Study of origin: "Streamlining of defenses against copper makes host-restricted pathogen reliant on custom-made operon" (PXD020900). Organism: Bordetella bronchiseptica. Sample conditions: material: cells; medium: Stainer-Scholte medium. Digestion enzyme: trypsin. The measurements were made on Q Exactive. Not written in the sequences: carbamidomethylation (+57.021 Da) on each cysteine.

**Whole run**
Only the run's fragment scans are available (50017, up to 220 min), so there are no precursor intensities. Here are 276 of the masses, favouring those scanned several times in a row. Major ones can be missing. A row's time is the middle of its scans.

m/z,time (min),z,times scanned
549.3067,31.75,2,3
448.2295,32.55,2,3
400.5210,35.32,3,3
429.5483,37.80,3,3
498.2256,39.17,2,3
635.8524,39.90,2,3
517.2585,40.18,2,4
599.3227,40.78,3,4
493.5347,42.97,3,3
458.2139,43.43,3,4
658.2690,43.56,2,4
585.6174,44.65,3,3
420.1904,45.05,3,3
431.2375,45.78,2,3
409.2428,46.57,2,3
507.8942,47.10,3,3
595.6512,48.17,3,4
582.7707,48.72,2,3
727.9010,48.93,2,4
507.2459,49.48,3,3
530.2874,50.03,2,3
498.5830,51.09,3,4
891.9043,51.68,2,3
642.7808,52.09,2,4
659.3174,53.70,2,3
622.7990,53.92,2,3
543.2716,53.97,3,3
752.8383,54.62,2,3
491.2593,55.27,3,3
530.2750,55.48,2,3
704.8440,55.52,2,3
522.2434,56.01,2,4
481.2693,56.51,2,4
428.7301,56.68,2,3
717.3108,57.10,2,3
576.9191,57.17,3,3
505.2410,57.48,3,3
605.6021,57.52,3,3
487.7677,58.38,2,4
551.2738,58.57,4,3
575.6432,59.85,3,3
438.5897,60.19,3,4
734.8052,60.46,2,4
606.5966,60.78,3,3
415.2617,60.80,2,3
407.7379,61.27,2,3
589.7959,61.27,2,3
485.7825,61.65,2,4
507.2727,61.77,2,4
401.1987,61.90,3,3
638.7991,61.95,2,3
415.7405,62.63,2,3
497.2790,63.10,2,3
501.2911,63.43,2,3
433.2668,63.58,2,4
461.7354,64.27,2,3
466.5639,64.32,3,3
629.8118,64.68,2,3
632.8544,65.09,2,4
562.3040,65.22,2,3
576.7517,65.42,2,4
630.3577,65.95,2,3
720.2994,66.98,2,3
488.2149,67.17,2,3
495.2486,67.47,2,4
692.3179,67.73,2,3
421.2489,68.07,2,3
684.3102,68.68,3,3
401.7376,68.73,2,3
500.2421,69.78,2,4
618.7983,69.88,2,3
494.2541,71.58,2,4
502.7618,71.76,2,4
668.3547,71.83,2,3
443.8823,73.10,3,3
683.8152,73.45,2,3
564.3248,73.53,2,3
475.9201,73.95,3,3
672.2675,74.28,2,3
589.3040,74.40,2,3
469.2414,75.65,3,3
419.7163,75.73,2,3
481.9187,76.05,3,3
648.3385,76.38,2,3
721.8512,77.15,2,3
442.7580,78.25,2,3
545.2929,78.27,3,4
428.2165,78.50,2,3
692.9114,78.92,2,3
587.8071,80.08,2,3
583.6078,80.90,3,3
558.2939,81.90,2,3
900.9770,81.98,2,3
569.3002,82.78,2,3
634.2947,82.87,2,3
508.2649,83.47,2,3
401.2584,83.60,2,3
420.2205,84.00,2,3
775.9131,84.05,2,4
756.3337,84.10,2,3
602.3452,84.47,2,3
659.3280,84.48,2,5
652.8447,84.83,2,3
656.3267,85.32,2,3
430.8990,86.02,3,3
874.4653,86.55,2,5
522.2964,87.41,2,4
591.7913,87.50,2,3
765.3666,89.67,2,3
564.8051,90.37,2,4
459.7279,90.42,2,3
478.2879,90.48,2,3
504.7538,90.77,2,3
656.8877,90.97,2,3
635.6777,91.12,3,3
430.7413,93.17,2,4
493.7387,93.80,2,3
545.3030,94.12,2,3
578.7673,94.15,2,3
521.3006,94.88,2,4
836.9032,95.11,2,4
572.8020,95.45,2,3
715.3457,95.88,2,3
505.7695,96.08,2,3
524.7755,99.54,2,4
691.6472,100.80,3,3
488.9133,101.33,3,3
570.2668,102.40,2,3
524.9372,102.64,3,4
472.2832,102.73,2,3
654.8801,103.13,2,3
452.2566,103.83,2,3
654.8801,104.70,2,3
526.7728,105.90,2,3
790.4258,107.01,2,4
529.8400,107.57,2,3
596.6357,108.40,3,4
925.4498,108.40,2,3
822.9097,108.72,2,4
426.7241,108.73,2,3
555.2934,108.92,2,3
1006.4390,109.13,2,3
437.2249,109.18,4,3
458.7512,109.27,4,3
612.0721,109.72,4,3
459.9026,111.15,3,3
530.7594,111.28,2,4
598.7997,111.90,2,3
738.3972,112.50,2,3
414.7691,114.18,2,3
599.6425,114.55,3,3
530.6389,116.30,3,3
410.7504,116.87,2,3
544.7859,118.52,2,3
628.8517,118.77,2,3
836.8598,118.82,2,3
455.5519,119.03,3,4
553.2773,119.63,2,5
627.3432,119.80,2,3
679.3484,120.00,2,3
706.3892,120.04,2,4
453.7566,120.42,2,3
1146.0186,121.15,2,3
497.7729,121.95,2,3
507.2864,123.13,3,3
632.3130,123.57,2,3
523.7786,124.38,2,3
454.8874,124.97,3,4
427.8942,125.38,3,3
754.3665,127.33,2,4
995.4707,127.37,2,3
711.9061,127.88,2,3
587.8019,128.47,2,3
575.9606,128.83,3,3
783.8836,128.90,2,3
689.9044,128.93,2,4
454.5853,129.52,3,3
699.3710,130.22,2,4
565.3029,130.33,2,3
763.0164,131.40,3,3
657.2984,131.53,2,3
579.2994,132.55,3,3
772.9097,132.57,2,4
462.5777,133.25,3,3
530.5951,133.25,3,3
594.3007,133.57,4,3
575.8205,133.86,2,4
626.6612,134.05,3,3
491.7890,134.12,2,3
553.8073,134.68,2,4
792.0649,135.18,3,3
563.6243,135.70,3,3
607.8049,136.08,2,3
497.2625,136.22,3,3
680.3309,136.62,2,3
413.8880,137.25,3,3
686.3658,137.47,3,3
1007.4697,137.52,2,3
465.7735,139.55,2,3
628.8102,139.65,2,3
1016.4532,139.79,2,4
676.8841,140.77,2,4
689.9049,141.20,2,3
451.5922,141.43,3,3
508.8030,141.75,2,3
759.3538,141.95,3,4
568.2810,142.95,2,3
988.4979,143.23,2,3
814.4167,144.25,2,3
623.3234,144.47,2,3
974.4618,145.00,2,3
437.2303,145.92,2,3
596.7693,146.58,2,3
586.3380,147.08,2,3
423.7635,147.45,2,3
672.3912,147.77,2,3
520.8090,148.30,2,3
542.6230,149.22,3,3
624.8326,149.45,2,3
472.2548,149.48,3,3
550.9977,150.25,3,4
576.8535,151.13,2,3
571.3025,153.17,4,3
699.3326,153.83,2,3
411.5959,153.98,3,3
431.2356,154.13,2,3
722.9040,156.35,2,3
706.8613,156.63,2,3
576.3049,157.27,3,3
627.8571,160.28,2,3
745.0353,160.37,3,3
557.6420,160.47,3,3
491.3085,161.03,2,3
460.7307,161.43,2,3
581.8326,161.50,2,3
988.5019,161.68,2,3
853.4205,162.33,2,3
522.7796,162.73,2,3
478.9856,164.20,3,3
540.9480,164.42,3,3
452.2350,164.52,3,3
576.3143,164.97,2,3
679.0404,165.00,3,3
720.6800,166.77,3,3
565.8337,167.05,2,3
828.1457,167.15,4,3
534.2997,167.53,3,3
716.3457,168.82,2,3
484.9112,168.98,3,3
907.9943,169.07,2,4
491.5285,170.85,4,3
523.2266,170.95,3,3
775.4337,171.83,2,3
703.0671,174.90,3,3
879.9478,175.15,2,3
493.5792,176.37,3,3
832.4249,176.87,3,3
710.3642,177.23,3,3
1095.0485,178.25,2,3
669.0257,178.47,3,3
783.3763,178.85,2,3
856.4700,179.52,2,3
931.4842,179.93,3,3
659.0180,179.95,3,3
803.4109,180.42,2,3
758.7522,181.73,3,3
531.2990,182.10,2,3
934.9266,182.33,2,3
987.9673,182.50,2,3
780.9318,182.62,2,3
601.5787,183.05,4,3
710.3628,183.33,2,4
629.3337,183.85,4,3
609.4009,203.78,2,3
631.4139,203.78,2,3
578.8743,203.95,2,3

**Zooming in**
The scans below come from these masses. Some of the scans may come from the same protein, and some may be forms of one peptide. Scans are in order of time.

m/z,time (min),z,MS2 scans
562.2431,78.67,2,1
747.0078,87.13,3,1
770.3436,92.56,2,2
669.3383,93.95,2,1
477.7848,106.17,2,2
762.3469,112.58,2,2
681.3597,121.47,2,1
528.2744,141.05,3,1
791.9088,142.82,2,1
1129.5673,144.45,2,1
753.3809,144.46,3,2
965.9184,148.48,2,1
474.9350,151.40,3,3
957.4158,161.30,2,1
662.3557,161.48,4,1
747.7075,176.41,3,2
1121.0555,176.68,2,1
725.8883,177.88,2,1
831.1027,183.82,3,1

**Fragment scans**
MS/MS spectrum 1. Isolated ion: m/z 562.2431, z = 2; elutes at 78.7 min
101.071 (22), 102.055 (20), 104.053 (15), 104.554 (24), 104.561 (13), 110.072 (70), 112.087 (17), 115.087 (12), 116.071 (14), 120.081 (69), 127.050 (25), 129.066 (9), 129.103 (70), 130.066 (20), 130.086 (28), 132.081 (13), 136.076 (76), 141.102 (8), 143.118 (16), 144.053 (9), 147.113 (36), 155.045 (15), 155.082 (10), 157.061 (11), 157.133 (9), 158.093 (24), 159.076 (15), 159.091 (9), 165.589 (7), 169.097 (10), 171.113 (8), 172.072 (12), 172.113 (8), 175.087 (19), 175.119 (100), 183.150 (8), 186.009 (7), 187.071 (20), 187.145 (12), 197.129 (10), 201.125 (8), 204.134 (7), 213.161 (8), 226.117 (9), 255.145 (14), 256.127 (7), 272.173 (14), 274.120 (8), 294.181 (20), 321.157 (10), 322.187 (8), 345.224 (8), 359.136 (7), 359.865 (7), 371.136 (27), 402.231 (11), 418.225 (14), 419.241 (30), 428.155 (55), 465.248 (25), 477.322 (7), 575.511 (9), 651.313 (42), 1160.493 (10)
ID: unassigned

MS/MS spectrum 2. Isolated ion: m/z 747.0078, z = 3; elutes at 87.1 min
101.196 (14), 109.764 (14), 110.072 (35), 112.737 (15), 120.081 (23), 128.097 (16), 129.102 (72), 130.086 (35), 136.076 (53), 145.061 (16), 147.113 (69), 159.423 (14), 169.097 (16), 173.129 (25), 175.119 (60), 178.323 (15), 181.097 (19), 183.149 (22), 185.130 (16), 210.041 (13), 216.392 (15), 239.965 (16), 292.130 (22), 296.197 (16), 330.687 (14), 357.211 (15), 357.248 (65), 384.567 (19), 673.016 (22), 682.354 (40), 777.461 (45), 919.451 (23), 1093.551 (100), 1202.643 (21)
ID: no peptide assigned

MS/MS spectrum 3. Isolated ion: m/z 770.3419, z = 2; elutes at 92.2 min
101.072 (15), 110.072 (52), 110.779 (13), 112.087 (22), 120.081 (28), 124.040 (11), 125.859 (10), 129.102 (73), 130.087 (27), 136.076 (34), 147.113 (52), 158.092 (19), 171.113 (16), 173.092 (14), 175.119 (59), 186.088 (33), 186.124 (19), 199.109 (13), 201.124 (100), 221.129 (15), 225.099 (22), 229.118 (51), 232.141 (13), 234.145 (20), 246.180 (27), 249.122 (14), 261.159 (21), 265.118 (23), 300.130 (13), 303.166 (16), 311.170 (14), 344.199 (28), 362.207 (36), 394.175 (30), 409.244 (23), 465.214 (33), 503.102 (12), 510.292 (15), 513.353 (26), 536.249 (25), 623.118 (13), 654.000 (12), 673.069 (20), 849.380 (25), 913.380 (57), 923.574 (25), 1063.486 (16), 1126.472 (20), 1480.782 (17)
ID: DLGQNVTM[Oxidation]EAACSK, 0.99
Fragment ions: 101.072 [Q immonium] | 129.102 [y1-H2O] | 130.087 [y1-NH3] | 147.113 [y1] | 201.124 [a2] | 229.118 [b2] | 234.145 [y2] | 300.130 [internal GQN] | 394.175 [y3] | 465.214 [y4] | 536.249 [y5] | 849.380 [y8-CH4SO] | 913.380 [y8]

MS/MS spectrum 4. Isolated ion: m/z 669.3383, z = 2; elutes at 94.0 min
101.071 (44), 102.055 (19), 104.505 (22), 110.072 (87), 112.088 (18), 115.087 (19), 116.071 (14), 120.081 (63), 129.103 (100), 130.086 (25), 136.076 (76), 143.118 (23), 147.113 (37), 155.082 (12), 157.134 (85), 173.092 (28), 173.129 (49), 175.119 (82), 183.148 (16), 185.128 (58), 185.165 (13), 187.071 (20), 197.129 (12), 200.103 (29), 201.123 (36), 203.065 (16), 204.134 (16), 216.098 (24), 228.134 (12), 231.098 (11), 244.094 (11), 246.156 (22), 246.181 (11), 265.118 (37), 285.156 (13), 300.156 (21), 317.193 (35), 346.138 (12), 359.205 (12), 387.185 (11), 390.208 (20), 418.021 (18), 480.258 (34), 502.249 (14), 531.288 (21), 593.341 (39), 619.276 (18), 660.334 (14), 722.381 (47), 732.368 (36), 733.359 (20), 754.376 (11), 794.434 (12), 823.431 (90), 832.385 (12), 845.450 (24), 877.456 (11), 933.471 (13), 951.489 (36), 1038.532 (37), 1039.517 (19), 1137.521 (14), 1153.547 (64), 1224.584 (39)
ID: IADSQTELYAAR, 0.99
Fragment ions: 101.071 [Q immonium] | 102.055 [E immonium] | 112.088 [R-NH3 immonium] | 136.076 [Y immonium] | 157.134 [a2] | 175.119 [y1] | 185.128 [b2] | 187.071 [internal AD] | 203.065 [internal DS] | 216.098 [internal SQ] | 231.098 [internal TE] | 246.156 [y2] | 300.156 [b3] | 317.193 [y3] | 387.185 [b4] | 480.258 [y4] | 593.341 [y5] | 660.334 [prec-H2O^2] | 722.381 [y6] | 823.431 [y7] | 933.471 [y8-H2O] | 951.489 [y8] | 1038.532 [y9] | 1153.547 [y10] | 1224.584 [y11]

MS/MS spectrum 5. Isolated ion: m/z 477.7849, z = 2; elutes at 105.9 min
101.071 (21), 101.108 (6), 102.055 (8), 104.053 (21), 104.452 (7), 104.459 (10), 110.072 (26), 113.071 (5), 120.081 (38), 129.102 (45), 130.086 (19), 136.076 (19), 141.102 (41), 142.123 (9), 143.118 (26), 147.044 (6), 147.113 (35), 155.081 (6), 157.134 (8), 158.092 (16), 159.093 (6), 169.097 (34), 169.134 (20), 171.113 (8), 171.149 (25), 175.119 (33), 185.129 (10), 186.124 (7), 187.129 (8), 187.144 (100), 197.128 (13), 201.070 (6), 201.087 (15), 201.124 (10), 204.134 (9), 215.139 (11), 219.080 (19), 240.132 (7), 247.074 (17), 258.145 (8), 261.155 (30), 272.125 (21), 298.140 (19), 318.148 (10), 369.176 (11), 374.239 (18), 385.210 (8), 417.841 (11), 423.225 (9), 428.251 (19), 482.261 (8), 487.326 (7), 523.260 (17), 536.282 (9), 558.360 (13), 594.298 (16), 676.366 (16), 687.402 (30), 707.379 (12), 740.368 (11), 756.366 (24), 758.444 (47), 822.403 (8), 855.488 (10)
ID: VPAEALLGGK, 0.99
Fragment ions: 101.108 [K immonium] | 102.055 [E immonium] | 129.102 [y1-H2O] | 130.086 [y1-NH3] | 147.113 [y1] | 169.134 [a2] | 186.124 [y2-H2O] | 197.128 [b2] | 204.134 [y2] | 261.155 [y3] | 272.125 [internal AEA] | 298.140 [internal PAE] | 369.176 [internal PAEA] | 374.239 [y4] | 385.210 [internal AEAL] | 428.251 [y9^2] | 482.261 [internal PAEAL] | 487.326 [y5] | 558.360 [y6] | 687.402 [y7] | 758.444 [y8] | 855.488 [y9]

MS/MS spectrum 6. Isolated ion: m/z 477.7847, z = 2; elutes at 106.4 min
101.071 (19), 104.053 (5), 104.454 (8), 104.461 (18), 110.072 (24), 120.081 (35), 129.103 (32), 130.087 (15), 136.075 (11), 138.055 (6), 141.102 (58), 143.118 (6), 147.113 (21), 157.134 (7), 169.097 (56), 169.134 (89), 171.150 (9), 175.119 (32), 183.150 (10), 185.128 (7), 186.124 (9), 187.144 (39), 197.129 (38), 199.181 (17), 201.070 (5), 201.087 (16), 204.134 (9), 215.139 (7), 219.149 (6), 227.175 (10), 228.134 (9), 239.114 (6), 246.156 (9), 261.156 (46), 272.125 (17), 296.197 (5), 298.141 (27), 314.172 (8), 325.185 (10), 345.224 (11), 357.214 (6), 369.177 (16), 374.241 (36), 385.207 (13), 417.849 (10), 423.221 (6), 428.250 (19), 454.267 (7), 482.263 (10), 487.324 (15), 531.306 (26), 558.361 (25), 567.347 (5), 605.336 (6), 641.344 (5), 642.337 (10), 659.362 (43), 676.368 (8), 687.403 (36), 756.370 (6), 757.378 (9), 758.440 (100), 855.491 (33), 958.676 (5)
The same precursor as scan 5. Recurring here: that scan's y3, y4, y5, y6, y7, y8, y9 and y9^2.
ID: VPAEALLGGK, 0.99
Fragment ions: 129.103 [y1-H2O] | 130.087 [y1-NH3] | 147.113 [y1] | 169.134 [a2] | 186.124 [y2-H2O] | 197.129 [b2] | 204.134 [y2] | 228.134 [internal LGG] | 261.156 [y3] | 272.125 [internal AEA] | 298.141 [internal PAE] | 314.172 [internal EAL] | 357.214 [y4-NH3] | 369.177 [internal PAEA] | 374.241 [y4] | 385.207 [internal AEAL] | 428.250 [y9^2] | 482.263 [internal PAEAL] | 487.324 [y5] | 558.361 [y6] | 687.403 [y7] | 758.440 [y8] | 855.491 [y9]
Another precursor seems to contribute: VPVQWVAR, 2+, precursor 477.78. Ions: 175.119 [y1] | 246.156 [y2] | 296.197 [b3] | 345.224 [y3] | 531.306 [y4] | 659.362 [y5]

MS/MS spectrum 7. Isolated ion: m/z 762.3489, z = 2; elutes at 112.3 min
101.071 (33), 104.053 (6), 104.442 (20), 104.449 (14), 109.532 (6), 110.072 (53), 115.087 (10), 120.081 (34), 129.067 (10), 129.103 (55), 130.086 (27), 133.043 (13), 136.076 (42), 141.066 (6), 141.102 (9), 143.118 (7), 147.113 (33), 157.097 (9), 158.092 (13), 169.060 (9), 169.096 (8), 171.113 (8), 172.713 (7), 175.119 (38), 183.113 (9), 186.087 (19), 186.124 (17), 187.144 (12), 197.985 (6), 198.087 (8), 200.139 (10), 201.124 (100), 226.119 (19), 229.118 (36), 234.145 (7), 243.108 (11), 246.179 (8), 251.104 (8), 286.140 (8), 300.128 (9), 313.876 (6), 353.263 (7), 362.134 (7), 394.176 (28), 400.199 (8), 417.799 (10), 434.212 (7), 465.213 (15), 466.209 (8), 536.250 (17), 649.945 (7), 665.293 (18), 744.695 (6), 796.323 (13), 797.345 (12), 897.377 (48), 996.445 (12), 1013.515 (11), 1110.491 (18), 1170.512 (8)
Against scan 3, the neutral mass is about 15.99 Da lighter. Shared peaks include that scan's b2, y1, y2, y3, y4 and y5. Shifted by that mass: that scan's y8 to 897.377.
ID: DLGQNVTMEAACSK, 0.99
Fragment ions: 101.071 [Q immonium] | 104.053 [M immonium] | 129.103 [y1-H2O] | 130.086 [y1-NH3] | 133.043 [C(cam) immonium] | 147.113 [y1] | 201.124 [a2] | 229.118 [b2] | 234.145 [y2] | 286.140 [b3] | 300.128 [internal GQN] | 394.176 [y3] | 465.213 [y4] | 536.250 [y5] | 665.293 [y6] | 897.377 [y8] | 996.445 [y9] | 1110.491 [y10]

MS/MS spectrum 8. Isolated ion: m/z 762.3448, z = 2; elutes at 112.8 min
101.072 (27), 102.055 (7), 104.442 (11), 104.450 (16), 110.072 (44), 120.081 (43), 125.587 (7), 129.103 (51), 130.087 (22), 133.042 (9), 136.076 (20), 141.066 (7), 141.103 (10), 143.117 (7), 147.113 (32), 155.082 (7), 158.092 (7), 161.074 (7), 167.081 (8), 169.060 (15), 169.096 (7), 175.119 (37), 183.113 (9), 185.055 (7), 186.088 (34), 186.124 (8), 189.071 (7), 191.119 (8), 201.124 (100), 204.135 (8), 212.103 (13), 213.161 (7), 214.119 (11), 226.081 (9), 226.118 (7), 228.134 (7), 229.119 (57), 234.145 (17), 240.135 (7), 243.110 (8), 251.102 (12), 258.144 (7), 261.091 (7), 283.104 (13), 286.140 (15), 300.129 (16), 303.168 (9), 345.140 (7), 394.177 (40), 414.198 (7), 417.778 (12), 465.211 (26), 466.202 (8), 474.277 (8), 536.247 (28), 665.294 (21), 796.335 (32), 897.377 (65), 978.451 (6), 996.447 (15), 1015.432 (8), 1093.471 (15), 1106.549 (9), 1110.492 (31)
The same precursor as scan 7. The peaks in common include that scan's y2, y3, y4, y5, y6, y8, y9 and y10.
ID: DLGQNVTMEAACSK, 0.99
Fragment ions: 101.072 [Q immonium] | 102.055 [E immonium] | 129.103 [y1-H2O] | 130.087 [y1-NH3] | 133.042 [C(cam) immonium] | 147.113 [y1] | 158.092 [internal GQ-CO] | 186.088 [internal GQ] | 186.124 [internal NV-CO] | 201.124 [a2] | 214.119 [internal NV] | 229.119 [b2] | 234.145 [y2] | 243.110 [internal QN] | 258.144 [a3] | 261.091 [internal ME] | 286.140 [b3] | 300.129 [internal GQN] | 394.177 [y3] | 414.198 [b4] | 465.211 [y4] | 536.247 [y5] | 665.294 [y6] | 796.335 [y7] | 897.377 [y8] | 978.451 [y9-H2O] | 996.447 [y9] | 1093.471 [y10-NH3] | 1110.492 [y10]

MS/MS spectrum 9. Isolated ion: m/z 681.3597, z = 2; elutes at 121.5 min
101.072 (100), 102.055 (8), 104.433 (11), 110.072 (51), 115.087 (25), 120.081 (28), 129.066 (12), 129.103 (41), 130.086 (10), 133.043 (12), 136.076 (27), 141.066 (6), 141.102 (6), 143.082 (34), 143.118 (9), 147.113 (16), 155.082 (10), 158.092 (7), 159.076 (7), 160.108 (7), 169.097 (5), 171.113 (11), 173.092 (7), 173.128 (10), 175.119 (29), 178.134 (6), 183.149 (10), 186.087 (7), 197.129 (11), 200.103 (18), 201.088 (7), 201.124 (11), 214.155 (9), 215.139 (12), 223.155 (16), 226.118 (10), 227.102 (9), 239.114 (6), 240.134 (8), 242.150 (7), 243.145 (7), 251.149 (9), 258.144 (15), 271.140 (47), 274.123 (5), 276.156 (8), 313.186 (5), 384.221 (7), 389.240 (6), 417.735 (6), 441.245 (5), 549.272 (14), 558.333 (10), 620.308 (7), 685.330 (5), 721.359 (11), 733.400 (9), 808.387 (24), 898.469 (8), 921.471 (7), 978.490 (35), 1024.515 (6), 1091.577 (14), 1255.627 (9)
ID: no peptide assigned

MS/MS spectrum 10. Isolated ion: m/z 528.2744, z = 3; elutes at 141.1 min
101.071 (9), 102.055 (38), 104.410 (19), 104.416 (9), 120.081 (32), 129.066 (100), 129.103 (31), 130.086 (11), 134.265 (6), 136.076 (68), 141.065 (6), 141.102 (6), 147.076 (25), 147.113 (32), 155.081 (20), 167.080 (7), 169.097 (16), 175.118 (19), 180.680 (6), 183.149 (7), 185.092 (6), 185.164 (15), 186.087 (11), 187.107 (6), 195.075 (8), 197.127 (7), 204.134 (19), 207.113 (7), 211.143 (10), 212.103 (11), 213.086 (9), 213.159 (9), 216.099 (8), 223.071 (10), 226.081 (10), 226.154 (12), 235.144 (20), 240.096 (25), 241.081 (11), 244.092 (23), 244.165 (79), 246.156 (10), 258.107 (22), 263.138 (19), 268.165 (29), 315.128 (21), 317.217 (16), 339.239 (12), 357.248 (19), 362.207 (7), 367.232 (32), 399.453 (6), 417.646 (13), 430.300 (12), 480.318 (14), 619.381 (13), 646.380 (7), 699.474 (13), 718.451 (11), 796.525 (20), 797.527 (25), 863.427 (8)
ID: NEAYTTGQVYVLPK, 0.99
Fragment ions: 101.071 [Q immonium] | 102.055 [E immonium] | 129.103 [y1-H2O] | 130.086 [y1-NH3] | 136.076 [Y immonium] | 147.113 [y1] | 216.099 [a2] | 226.081 [b2-H2O] | 226.154 [y2-H2O] | 244.092 [b2] | 244.165 [y2] | 315.128 [b3] | 339.239 [y3-H2O] | 357.248 [y3] | 362.207 [internal VYV] | 619.381 [y5] | 718.451 [y6]

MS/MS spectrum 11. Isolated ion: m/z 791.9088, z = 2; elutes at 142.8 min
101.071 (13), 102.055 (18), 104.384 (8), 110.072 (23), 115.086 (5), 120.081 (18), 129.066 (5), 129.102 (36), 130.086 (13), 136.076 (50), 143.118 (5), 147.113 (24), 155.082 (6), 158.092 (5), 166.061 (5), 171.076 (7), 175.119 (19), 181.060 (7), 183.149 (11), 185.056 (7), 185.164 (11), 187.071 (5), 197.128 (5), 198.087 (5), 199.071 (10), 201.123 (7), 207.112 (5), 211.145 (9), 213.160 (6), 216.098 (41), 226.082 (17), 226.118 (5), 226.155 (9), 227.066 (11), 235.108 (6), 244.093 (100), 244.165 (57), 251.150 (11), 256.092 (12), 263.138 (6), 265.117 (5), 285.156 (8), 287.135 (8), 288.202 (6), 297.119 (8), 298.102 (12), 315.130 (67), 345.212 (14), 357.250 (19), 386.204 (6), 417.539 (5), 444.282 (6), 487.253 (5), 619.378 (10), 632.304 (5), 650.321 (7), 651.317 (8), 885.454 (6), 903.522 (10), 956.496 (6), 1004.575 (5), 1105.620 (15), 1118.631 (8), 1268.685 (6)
Same neutral mass as scan 10, in a different charge state, but 2 min later. Recurring here: that scan's b2, b3, y1, y2, y3 and y5.
ID: NEAYTTGQVYVLPK, 0.99
Fragment ions: 101.071 [Q immonium] | 102.055 [E immonium] | 129.102 [y1-H2O] | 130.086 [y1-NH3] | 136.076 [Y immonium] | 147.113 [y1] | 183.149 [internal LP-CO] | 185.164 [internal VL-CO] | 207.112 [internal AY-CO] | 211.145 [internal LP] | 213.160 [internal VL] | 216.098 [a2] | 226.082 [b2-H2O] | 226.155 [y2-H2O] | 227.066 [b2-NH3] | 235.108 [internal AY] | 244.093 [b2] | 244.165 [y2] | 263.138 [internal VY] | 265.117 [internal YT] | 285.156 [internal GQV] | 287.135 [a3] | 297.119 [b3-H2O] | 298.102 [b3-NH3] | 315.130 [b3] | 357.250 [y3] | 386.204 [internal TGQV] | 619.378 [y5] | 903.522 [y8] | 1004.575 [y9] | 1105.620 [y10] | 1268.685 [y11]

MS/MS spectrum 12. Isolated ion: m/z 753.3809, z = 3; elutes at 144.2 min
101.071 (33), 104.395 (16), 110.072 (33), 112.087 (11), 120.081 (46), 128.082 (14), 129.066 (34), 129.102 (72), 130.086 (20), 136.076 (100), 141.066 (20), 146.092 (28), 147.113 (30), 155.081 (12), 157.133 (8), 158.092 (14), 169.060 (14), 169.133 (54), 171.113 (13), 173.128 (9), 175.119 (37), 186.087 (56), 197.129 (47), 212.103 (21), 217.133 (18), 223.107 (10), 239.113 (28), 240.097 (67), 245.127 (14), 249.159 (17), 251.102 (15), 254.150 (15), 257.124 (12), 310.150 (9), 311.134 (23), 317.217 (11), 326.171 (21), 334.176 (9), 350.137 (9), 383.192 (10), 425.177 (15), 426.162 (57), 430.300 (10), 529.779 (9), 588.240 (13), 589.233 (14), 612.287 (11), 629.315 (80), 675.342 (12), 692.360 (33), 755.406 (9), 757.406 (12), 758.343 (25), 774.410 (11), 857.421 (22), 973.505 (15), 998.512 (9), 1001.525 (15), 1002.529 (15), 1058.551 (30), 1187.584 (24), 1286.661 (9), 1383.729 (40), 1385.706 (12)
ID: QQADYIGVPVEGPFKPGHYR, 0.90
Fragment ions: 101.071 [a1] | 110.072 [H immonium] | 112.087 [R-NH3 immonium] | 120.081 [F immonium] | 136.076 [Y immonium] | 155.081 [internal GP] | 158.092 [y1-NH3] | 169.133 [internal VP-CO] | 171.113 [internal IG] | 175.119 [y1] | 197.129 [internal VP] | 217.133 [internal PF-CO] | 239.113 [b2-H2O] | 240.097 [b2-NH3] | 245.127 [internal PF] | 254.150 [internal GVP] | 257.124 [b2] | 310.150 [b3-H2O] | 311.134 [b3-NH3] | 326.171 [internal PVE] | 334.176 [internal YIG] | 383.192 [internal PVEG] | 425.177 [b4-H2O] | 426.162 [b4-NH3] | 529.779 [y9^2] | 588.240 [b5-H2O] | 612.287 [y5-NH3] | 629.315 [y5] | 692.360 [y12^2] | 757.406 [y6] | 758.343 [b7-H2O] | 857.421 [b8-H2O] | 1001.525 [y8] | 1002.529 [y8 isotope] | 1058.551 [y9] | 1187.584 [y10] | 1286.661 [y11] | 1383.729 [y12]

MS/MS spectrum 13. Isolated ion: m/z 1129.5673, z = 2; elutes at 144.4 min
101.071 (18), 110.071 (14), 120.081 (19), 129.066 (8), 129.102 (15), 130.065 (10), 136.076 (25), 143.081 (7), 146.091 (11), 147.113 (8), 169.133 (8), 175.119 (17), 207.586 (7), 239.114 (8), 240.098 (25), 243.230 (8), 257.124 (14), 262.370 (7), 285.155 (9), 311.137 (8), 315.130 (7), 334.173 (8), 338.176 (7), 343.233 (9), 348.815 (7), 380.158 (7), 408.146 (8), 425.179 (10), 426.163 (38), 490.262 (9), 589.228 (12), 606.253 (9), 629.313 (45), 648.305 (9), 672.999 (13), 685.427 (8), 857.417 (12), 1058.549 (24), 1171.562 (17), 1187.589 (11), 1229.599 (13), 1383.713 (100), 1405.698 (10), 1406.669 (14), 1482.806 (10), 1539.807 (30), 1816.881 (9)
The same neutral mass as scan 12, in a different charge state and at about the same time. The peaks in common include scan 12's b2, y1, y5, y9, y10 and y12.
ID: QQADYIGVPVEGPFKPGHYR, 0.99
Fragment ions: 101.071 [a1] | 110.071 [H immonium] | 120.081 [F immonium] | 136.076 [Y immonium] | 175.119 [y1] | 239.114 [b2-H2O] | 240.098 [b2-NH3] | 257.124 [b2] | 311.137 [b3-NH3] | 315.130 [internal QAD] | 334.173 [internal YIG] | 338.176 [y2] | 425.179 [b4-H2O] | 426.163 [b4-NH3] | 589.228 [b5-NH3] | 606.253 [b5] | 629.313 [y5] | 857.417 [b8-H2O] | 1058.549 [y9] | 1187.589 [y10] | 1383.713 [y12] | 1539.807 [y14]

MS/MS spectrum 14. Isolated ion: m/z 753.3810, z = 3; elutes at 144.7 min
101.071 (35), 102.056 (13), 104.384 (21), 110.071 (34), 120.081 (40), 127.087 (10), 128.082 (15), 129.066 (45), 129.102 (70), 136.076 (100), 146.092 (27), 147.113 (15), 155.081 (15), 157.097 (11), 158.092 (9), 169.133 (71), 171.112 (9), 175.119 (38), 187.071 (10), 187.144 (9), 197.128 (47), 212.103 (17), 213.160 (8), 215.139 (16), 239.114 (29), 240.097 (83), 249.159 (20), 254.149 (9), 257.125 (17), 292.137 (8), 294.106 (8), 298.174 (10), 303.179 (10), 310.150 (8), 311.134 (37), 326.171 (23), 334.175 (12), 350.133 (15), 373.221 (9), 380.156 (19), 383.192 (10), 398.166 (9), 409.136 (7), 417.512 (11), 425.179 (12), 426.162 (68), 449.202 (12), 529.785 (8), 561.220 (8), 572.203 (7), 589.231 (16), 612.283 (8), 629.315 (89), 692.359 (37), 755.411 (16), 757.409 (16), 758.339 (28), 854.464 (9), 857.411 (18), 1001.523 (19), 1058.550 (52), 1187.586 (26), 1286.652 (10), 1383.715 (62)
The same precursor as scan 12. Shared peaks include scan 12's y6, y8, y9, y9^2, y10, y11, y12 and y12^2.
ID: QQADYIGVPVEGPFKPGHYR, 0.90
Fragment ions: 101.071 [a1] | 102.056 [E immonium] | 110.071 [H immonium] | 120.081 [F immonium] | 127.087 [internal GP-CO] | 129.102 [internal GV-CO] | 136.076 [Y immonium] | 155.081 [internal GP] | 157.097 [internal GV] | 158.092 [y1-NH3] | 169.133 [internal VP-CO] | 171.112 [internal IG] | 175.119 [y1] | 187.071 [internal AD] | 197.128 [internal VP] | 239.114 [b2-H2O] | 240.097 [b2-NH3] | 254.149 [internal GVP] | 257.125 [b2] | 310.150 [b3-H2O] | 311.134 [b3-NH3] | 326.171 [internal PVE] | 334.175 [internal YIG] | 350.133 [internal ADY] | 373.221 [internal PFK] | 383.192 [internal PVEG] | 425.179 [b4-H2O] | 426.162 [b4-NH3] | 449.202 [internal DYIG] | 529.785 [y9^2] | 589.231 [b5-NH3] | 612.283 [y5-NH3] | 629.315 [y5] | 692.359 [y12^2] | 757.409 [y6] | 758.339 [b7-H2O] | 857.411 [b8-H2O] | 1001.523 [y8] | 1058.550 [y9] | 1187.586 [y10] | 1286.652 [y11] | 1383.715 [y12]

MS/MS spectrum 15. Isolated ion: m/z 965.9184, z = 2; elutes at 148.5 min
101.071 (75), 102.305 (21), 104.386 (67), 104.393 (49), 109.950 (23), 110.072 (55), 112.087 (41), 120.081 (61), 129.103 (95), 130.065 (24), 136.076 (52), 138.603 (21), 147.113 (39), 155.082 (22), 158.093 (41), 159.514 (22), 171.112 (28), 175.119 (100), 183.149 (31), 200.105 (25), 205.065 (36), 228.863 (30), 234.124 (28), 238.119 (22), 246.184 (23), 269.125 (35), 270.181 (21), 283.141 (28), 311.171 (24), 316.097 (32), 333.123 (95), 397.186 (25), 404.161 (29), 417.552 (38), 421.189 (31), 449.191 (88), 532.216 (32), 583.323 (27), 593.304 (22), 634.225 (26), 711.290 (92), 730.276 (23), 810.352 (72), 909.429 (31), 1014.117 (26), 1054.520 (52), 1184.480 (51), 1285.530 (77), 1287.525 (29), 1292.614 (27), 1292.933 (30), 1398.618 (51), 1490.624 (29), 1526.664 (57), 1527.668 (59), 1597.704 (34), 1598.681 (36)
ID: M[Oxidation]GQAGALTCDVVFDNCR isolated at M+1, 0.99
Fragment ions: 101.071 [Q immonium] | 112.087 [R-NH3 immonium] | 120.081 [F immonium] | 158.093 [y1-NH3] | 175.119 [y1] | 200.105 [internal QA] | 205.065 [b2] | 269.125 [b3-CH4SO] | 316.097 [b3-NH3] | 333.123 [b3] | 404.161 [b4] | 449.191 [y3] | 532.216 [b6] | 711.290 [y5] | 810.352 [y6] | 909.429 [y7] | 1184.480 [y9] | 1285.530 [y10] | 1398.618 [y11] | 1526.664 [y13] | 1527.668 [y13 isotope] | 1597.704 [y14]

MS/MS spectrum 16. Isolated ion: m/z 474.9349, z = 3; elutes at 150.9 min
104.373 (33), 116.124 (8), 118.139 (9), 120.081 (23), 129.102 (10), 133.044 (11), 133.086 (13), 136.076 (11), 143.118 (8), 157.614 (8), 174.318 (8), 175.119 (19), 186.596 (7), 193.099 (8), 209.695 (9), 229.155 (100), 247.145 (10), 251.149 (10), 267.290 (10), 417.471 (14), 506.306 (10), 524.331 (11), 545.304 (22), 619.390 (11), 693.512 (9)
ID: LHIAALCVGIAER, 0.90
Fragment ions: 133.044 [C(cam) immonium] | 175.119 [y1] | 251.149 [b2] | 506.306 [b5] | 545.304 [y5] | 619.390 [b6]

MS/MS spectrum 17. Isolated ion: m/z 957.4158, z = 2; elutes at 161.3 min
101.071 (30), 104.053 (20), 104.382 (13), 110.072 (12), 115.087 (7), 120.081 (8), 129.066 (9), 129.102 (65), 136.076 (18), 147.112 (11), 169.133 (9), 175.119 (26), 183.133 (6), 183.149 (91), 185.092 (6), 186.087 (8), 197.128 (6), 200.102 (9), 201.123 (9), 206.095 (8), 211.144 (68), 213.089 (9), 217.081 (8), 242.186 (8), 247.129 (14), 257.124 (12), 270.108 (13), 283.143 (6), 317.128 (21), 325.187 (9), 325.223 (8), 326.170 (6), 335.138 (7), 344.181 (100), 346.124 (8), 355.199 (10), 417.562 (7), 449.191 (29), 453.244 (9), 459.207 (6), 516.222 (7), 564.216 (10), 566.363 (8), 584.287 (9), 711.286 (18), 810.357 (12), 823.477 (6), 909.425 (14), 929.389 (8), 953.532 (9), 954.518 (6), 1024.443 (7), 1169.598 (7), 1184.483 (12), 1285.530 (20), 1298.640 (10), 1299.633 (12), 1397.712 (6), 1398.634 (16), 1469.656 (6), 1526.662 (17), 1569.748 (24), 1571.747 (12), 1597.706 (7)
ID: MGQAGALTCDVVFDNCR, 0.99
Fragment ions: 101.071 [Q immonium] | 104.053 [M immonium] | 120.081 [F immonium] | 175.119 [y1] | 200.102 [internal AGA] | 257.124 [internal GQA] | 317.128 [b3] | 449.191 [y3] | 516.222 [b6] | 564.216 [y4] | 711.286 [y5] | 810.357 [y6] | 909.425 [y7] | 1024.443 [y8] | 1184.483 [y9] | 1285.530 [y10] | 1469.656 [y12] | 1526.662 [y13] | 1597.706 [y14]

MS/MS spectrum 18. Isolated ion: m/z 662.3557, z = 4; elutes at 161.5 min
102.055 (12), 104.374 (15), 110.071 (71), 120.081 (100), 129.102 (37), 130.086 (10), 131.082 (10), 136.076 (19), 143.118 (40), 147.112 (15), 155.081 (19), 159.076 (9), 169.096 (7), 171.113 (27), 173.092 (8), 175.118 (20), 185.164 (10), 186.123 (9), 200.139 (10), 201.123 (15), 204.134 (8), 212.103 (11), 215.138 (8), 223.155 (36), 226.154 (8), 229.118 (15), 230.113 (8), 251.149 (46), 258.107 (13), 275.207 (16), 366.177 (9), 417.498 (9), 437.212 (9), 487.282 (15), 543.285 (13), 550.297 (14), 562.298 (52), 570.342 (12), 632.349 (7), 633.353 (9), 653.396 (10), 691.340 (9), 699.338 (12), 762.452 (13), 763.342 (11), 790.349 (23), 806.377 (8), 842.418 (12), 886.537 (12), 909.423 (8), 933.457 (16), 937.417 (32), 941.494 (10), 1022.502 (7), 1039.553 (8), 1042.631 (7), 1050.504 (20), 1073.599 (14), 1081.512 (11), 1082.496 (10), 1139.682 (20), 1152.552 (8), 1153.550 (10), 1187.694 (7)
ID: RADSISCFLVEAGTPGVTLGKPDKK, 0.90
Fragment ions: 102.055 [E immonium] | 120.081 [F immonium] | 129.102 [y1-H2O] | 130.086 [y1-NH3] | 147.112 [y1] | 212.103 [internal AGT-H2O] | 230.113 [internal AGT] | 258.107 [internal EAG] | 275.207 [y2] | 487.282 [y4] | 543.285 [b5] | 570.342 [y11^2] | 790.349 [b7] | 886.537 [y8] | 909.423 [a8] | 937.417 [b8] | 1022.502 [a9] | 1042.631 [y10] | 1050.504 [b9] | 1139.682 [y11]

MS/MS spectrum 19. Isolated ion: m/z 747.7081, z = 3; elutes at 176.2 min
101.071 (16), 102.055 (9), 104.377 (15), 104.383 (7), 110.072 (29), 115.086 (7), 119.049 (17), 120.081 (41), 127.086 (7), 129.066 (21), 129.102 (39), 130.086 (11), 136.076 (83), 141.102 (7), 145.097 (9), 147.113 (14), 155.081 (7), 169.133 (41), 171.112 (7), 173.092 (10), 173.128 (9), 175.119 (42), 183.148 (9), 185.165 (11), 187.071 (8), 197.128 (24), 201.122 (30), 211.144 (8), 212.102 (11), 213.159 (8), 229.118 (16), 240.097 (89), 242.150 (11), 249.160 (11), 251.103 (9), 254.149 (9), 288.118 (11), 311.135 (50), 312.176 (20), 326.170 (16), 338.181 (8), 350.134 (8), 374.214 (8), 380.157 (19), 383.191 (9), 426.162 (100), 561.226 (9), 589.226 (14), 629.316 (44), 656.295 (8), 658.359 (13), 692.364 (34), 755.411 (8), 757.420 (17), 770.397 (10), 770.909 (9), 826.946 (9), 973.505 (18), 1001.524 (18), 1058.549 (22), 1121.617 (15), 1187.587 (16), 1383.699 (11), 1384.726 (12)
Against scan 13, the neutral mass is about 17.02 Da lighter. The peaks in common include that scan's y1, y2, y5, y9, y10 and y12. Shifted by that mass: that scan's b5 to 589.226.
ID: [Gln->pyro-Glu]-QQADYIGVPVEGPFKPGHYR, 0.99
Fragment ions: 101.071 [Q immonium] | 102.055 [E immonium] | 110.072 [H immonium] | 120.081 [F immonium] | 127.086 [internal GP-CO] | 136.076 [Y immonium] | 155.081 [internal GP] | 169.133 [internal VP-CO] | 171.112 [internal IG] | 175.119 [y1] | 187.071 [internal AD] | 197.128 [internal VP] | 201.122 [internal VE-CO] | 212.102 [a2] | 229.118 [internal VE] | 240.097 [b2] | 254.149 [internal GVP] | 311.135 [b3] | 326.170 [internal PVE] | 338.181 [y2] | 350.134 [internal ADY] | 383.191 [internal PVEG] | 426.162 [b4] | 561.226 [a5] | 589.226 [b5] | 629.316 [y5] | 692.364 [y12^2] | 757.420 [y6] | 770.397 [y14^2] | 826.946 [y15^2] | 1001.524 [y8] | 1058.549 [y9] | 1187.587 [y10] | 1383.699 [y12]

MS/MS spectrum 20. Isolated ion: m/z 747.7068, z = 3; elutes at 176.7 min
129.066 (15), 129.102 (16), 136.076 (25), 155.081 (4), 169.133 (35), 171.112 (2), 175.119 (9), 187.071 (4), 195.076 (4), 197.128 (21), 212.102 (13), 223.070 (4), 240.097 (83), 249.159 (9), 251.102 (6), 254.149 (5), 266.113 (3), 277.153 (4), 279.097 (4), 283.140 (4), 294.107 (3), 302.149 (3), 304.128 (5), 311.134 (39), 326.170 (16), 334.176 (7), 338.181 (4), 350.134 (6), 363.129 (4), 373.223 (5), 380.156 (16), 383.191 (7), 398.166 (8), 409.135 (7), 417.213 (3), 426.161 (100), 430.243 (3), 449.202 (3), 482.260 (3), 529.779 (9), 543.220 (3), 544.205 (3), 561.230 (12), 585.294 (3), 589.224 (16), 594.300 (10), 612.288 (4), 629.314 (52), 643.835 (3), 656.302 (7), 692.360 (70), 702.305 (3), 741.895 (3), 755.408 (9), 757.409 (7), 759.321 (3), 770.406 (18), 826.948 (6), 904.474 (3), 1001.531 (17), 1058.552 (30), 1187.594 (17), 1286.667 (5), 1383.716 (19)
Same precursor as scan 19. Shared peaks include that scan's y6, y8, y9, y10, y12, y12^2, y14^2 and y15^2.
ID: [Gln->pyro-Glu]-QQADYIGVPVEGPFKPGHYR, 0.99
Fragment ions: 136.076 [Y immonium] | 155.081 [internal GP] | 169.133 [internal VP-CO] | 171.112 [internal IG] | 175.119 [y1] | 187.071 [internal AD] | 197.128 [internal VP] | 212.102 [a2] | 223.070 [b2-NH3] | 240.097 [b2] | 249.159 [internal YI-CO] | 251.102 [internal DY-CO] | 254.149 [internal GVP] | 277.153 [internal YI] | 279.097 [internal DY] | 283.140 [a3] | 294.107 [b3-NH3] | 302.149 [internal GPF] | 311.134 [b3] | 326.170 [internal PVE] | 334.176 [internal YIG] | 338.181 [y2] | 350.134 [internal ADY] | 373.223 [internal PFK] | 383.191 [internal PVEG] | 398.166 [a4] | 409.135 [b4-NH3] | 426.161 [b4] | 430.243 [internal GPFK] | 449.202 [internal DYIG] | 529.779 [y9^2] | 561.230 [a5] | 585.294 [y10-H2O^2] | 589.224 [b5] | 594.300 [y10^2] | 612.288 [y5-NH3] | 629.314 [y5] | 643.835 [y11^2] | 692.360 [y12^2] | 702.305 [b6] | 741.895 [y13^2] | 757.409 [y6] | 770.406 [y14^2] | 826.948 [y15^2] | 904.474 [y7] | 1001.531 [y8] | 1058.552 [y9] | 1187.594 [y10] | 1286.667 [y11] | 1383.716 [y12]

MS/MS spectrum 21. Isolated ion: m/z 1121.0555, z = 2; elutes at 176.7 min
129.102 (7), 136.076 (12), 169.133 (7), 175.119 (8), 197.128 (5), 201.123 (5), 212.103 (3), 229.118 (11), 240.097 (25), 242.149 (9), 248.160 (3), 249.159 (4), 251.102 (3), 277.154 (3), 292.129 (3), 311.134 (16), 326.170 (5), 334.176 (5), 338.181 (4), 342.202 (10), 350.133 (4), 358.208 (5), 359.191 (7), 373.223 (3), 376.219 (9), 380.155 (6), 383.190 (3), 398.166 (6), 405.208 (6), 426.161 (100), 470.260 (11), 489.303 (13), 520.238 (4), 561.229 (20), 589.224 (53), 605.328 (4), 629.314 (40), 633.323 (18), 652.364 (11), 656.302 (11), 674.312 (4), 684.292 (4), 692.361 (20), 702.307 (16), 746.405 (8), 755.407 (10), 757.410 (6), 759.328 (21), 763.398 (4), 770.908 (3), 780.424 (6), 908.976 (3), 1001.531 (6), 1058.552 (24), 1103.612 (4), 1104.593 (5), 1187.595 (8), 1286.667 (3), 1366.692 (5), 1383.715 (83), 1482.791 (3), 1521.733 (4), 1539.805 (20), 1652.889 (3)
The same neutral mass as scan 20, in a different charge state and at about the same time. Recurring here: that scan's y5, y6, y8, y9, y10, y11, y12 and y12^2.
ID: [Gln->pyro-Glu]-QQADYIGVPVEGPFKPGHYR, 0.99
Fragment ions: 136.076 [Y immonium] | 169.133 [internal VP-CO] | 175.119 [y1] | 197.128 [internal VP] | 201.123 [internal VE-CO] | 212.103 [a2] | 229.118 [internal VE] | 240.097 [b2] | 249.159 [internal YI-CO] | 277.154 [internal YI] | 311.134 [b3] | 326.170 [internal PVE] | 334.176 [internal YIG] | 338.181 [y2] | 350.133 [internal ADY] | 373.223 [internal PFK] | 383.190 [internal PVEG] | 398.166 [a4] | 426.161 [b4] | 561.229 [a5] | 589.224 [b5] | 629.314 [y5] | 674.312 [a6] | 684.292 [b6-H2O] | 692.361 [y12^2] | 702.307 [b6] | 757.410 [y6] | 759.328 [b7] | 1001.531 [y8] | 1058.552 [y9] | 1187.595 [y10] | 1286.667 [y11] | 1366.692 [y12-NH3] | 1383.715 [y12] | 1482.791 [y13] | 1539.805 [y14] | 1652.889 [y15]

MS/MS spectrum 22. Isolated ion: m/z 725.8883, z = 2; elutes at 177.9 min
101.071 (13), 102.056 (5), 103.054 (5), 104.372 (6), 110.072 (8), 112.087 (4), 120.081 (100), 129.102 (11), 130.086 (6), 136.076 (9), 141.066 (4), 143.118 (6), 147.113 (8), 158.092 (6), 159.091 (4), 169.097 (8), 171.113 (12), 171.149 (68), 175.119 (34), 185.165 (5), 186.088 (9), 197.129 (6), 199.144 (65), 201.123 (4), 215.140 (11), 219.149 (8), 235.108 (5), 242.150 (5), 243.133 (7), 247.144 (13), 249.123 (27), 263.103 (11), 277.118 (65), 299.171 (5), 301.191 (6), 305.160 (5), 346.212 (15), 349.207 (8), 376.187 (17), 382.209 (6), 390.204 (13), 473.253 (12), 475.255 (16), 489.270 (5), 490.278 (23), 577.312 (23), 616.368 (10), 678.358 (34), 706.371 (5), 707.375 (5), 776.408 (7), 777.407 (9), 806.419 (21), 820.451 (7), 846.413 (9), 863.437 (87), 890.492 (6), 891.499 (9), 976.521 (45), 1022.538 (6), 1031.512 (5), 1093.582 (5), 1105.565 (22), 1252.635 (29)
ID: VVFELGQTSPAFR, 0.99
Fragment ions: 101.071 [Q immonium] | 102.056 [E immonium] | 112.087 [R-NH3 immonium] | 120.081 [F immonium] | 143.118 [internal LG-CO] | 158.092 [y1-NH3] | 169.097 [internal PA] | 171.113 [internal LG] | 171.149 [a2] | 175.119 [y1] | 186.088 [internal GQ] | 199.144 [b2] | 215.140 [internal EL-CO] | 219.149 [internal VF-CO] | 243.133 [internal EL] | 247.144 [internal VF] | 249.123 [internal FE-CO] | 277.118 [internal FE] | 299.171 [internal LGQ] | 305.160 [y2-NH3] | 346.212 [b3] | 376.187 [internal VFE] | 390.204 [internal FEL] | 473.253 [y4-NH3] | 475.255 [b4] | 489.270 [internal VFEL] | 490.278 [y4] | 577.312 [y5] | 678.358 [y6] | 806.419 [y7] | 846.413 [y8-NH3] | 863.437 [y8] | 976.521 [y9] | 1105.565 [y10] | 1252.635 [y11]

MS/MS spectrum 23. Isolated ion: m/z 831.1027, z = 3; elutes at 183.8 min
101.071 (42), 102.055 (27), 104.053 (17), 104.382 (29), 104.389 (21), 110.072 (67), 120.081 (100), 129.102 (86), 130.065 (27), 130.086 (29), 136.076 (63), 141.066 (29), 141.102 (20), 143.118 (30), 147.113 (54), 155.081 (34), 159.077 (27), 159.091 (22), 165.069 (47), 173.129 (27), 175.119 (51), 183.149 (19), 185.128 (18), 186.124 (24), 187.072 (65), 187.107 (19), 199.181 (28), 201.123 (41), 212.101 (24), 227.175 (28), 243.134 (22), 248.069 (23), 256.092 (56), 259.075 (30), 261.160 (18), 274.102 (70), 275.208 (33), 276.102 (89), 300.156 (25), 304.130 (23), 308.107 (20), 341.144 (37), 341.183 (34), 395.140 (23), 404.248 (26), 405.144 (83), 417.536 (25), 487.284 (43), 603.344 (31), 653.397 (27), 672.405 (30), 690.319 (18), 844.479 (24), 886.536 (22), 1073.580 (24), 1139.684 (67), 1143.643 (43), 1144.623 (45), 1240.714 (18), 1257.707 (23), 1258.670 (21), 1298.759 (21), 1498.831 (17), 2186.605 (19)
ID: ADSISCFLVEAGTPGVTLGKPDKK isolated at M+1, 0.90
Fragment ions: 102.055 [E immonium] | 120.081 [F immonium] | 129.102 [y1-H2O] | 130.086 [y1-NH3] | 147.113 [y1] | 159.077 [a2] | 187.072 [b2] | 187.107 [y3-NH3^2] | 256.092 [b3-H2O] | 274.102 [b3] | 275.208 [y2] | 300.156 [internal VEA] | 341.183 [internal KPD] | 395.140 [internal SCF] | 487.284 [y4] | 672.405 [y6] | 886.536 [y8] | 1139.684 [y11] | 1240.714 [y12]

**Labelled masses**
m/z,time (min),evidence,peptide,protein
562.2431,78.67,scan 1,unlabelled,-
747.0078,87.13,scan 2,unlabelled,-
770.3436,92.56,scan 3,DLGQNVTM[Oxidation]EAACSK,Acyl-CoA dehydrogenase (A0ABR4RMY5)
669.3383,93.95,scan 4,IADSQTELYAAR,Acyl-CoA dehydrogenase (A0ABR4RMY5)
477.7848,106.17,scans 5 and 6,VPAEALLGGK,Acyl-CoA dehydrogenase (A0ABR4RMY5)
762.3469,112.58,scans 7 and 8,DLGQNVTMEAACSK,Acyl-CoA dehydrogenase (A0ABR4RMY5)
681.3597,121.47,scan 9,unlabelled,-
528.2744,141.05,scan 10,NEAYTTGQVYVLPK,ahcY
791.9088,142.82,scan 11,NEAYTTGQVYVLPK,ahcY
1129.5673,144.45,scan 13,QQADYIGVPVEGPFKPGHYR,ahcY
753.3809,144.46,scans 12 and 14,QQADYIGVPVEGPFKPGHYR,ahcY
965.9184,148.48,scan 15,M[Oxidation]GQAGALTCDVVFDNCR isolated at M+1,Acyl-CoA dehydrogenase (A0ABR4RMY5)
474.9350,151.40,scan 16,LHIAALCVGIAER,Acyl-CoA dehydrogenase (A0ABR4RMY5)
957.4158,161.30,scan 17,MGQAGALTCDVVFDNCR,Acyl-CoA dehydrogenase (A0ABR4RMY5)
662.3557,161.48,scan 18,RADSISCFLVEAGTPGVTLGKPDKK,Acyl-CoA dehydrogenase (A0ABR4RMY5)
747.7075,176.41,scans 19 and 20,[Gln->pyro-Glu]-QQADYIGVPVEGPFKPGHYR,ahcY
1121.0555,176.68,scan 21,[Gln->pyro-Glu]-QQADYIGVPVEGPFKPGHYR,ahcY
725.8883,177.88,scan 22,VVFELGQTSPAFR,Acyl-CoA dehydrogenase (A0ABR4RMY5)
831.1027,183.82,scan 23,ADSISCFLVEAGTPGVTLGKPDKK isolated at M+1,Acyl-CoA dehydrogenase (A0ABR4RMY5)

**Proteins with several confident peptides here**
- Scans 3, 4, 5, 6, 7, 8, 15, 16, 17, 18, 22 and 23: 8 peptides of Acyl-CoA dehydrogenase (L490_4410, A0ABR4RMY5). These scans cover residues 71-83, 176-227, 244-256, 285-296 and 307-320 of its 382 residues.
- Scans 10, 11, 12, 13, 14, 19, 20 and 21: 2 peptides of Adenosylhomocysteinase (ahcY, Q7WQX5). These scans cover residues 415-428 and 452-471 of its 472 residues.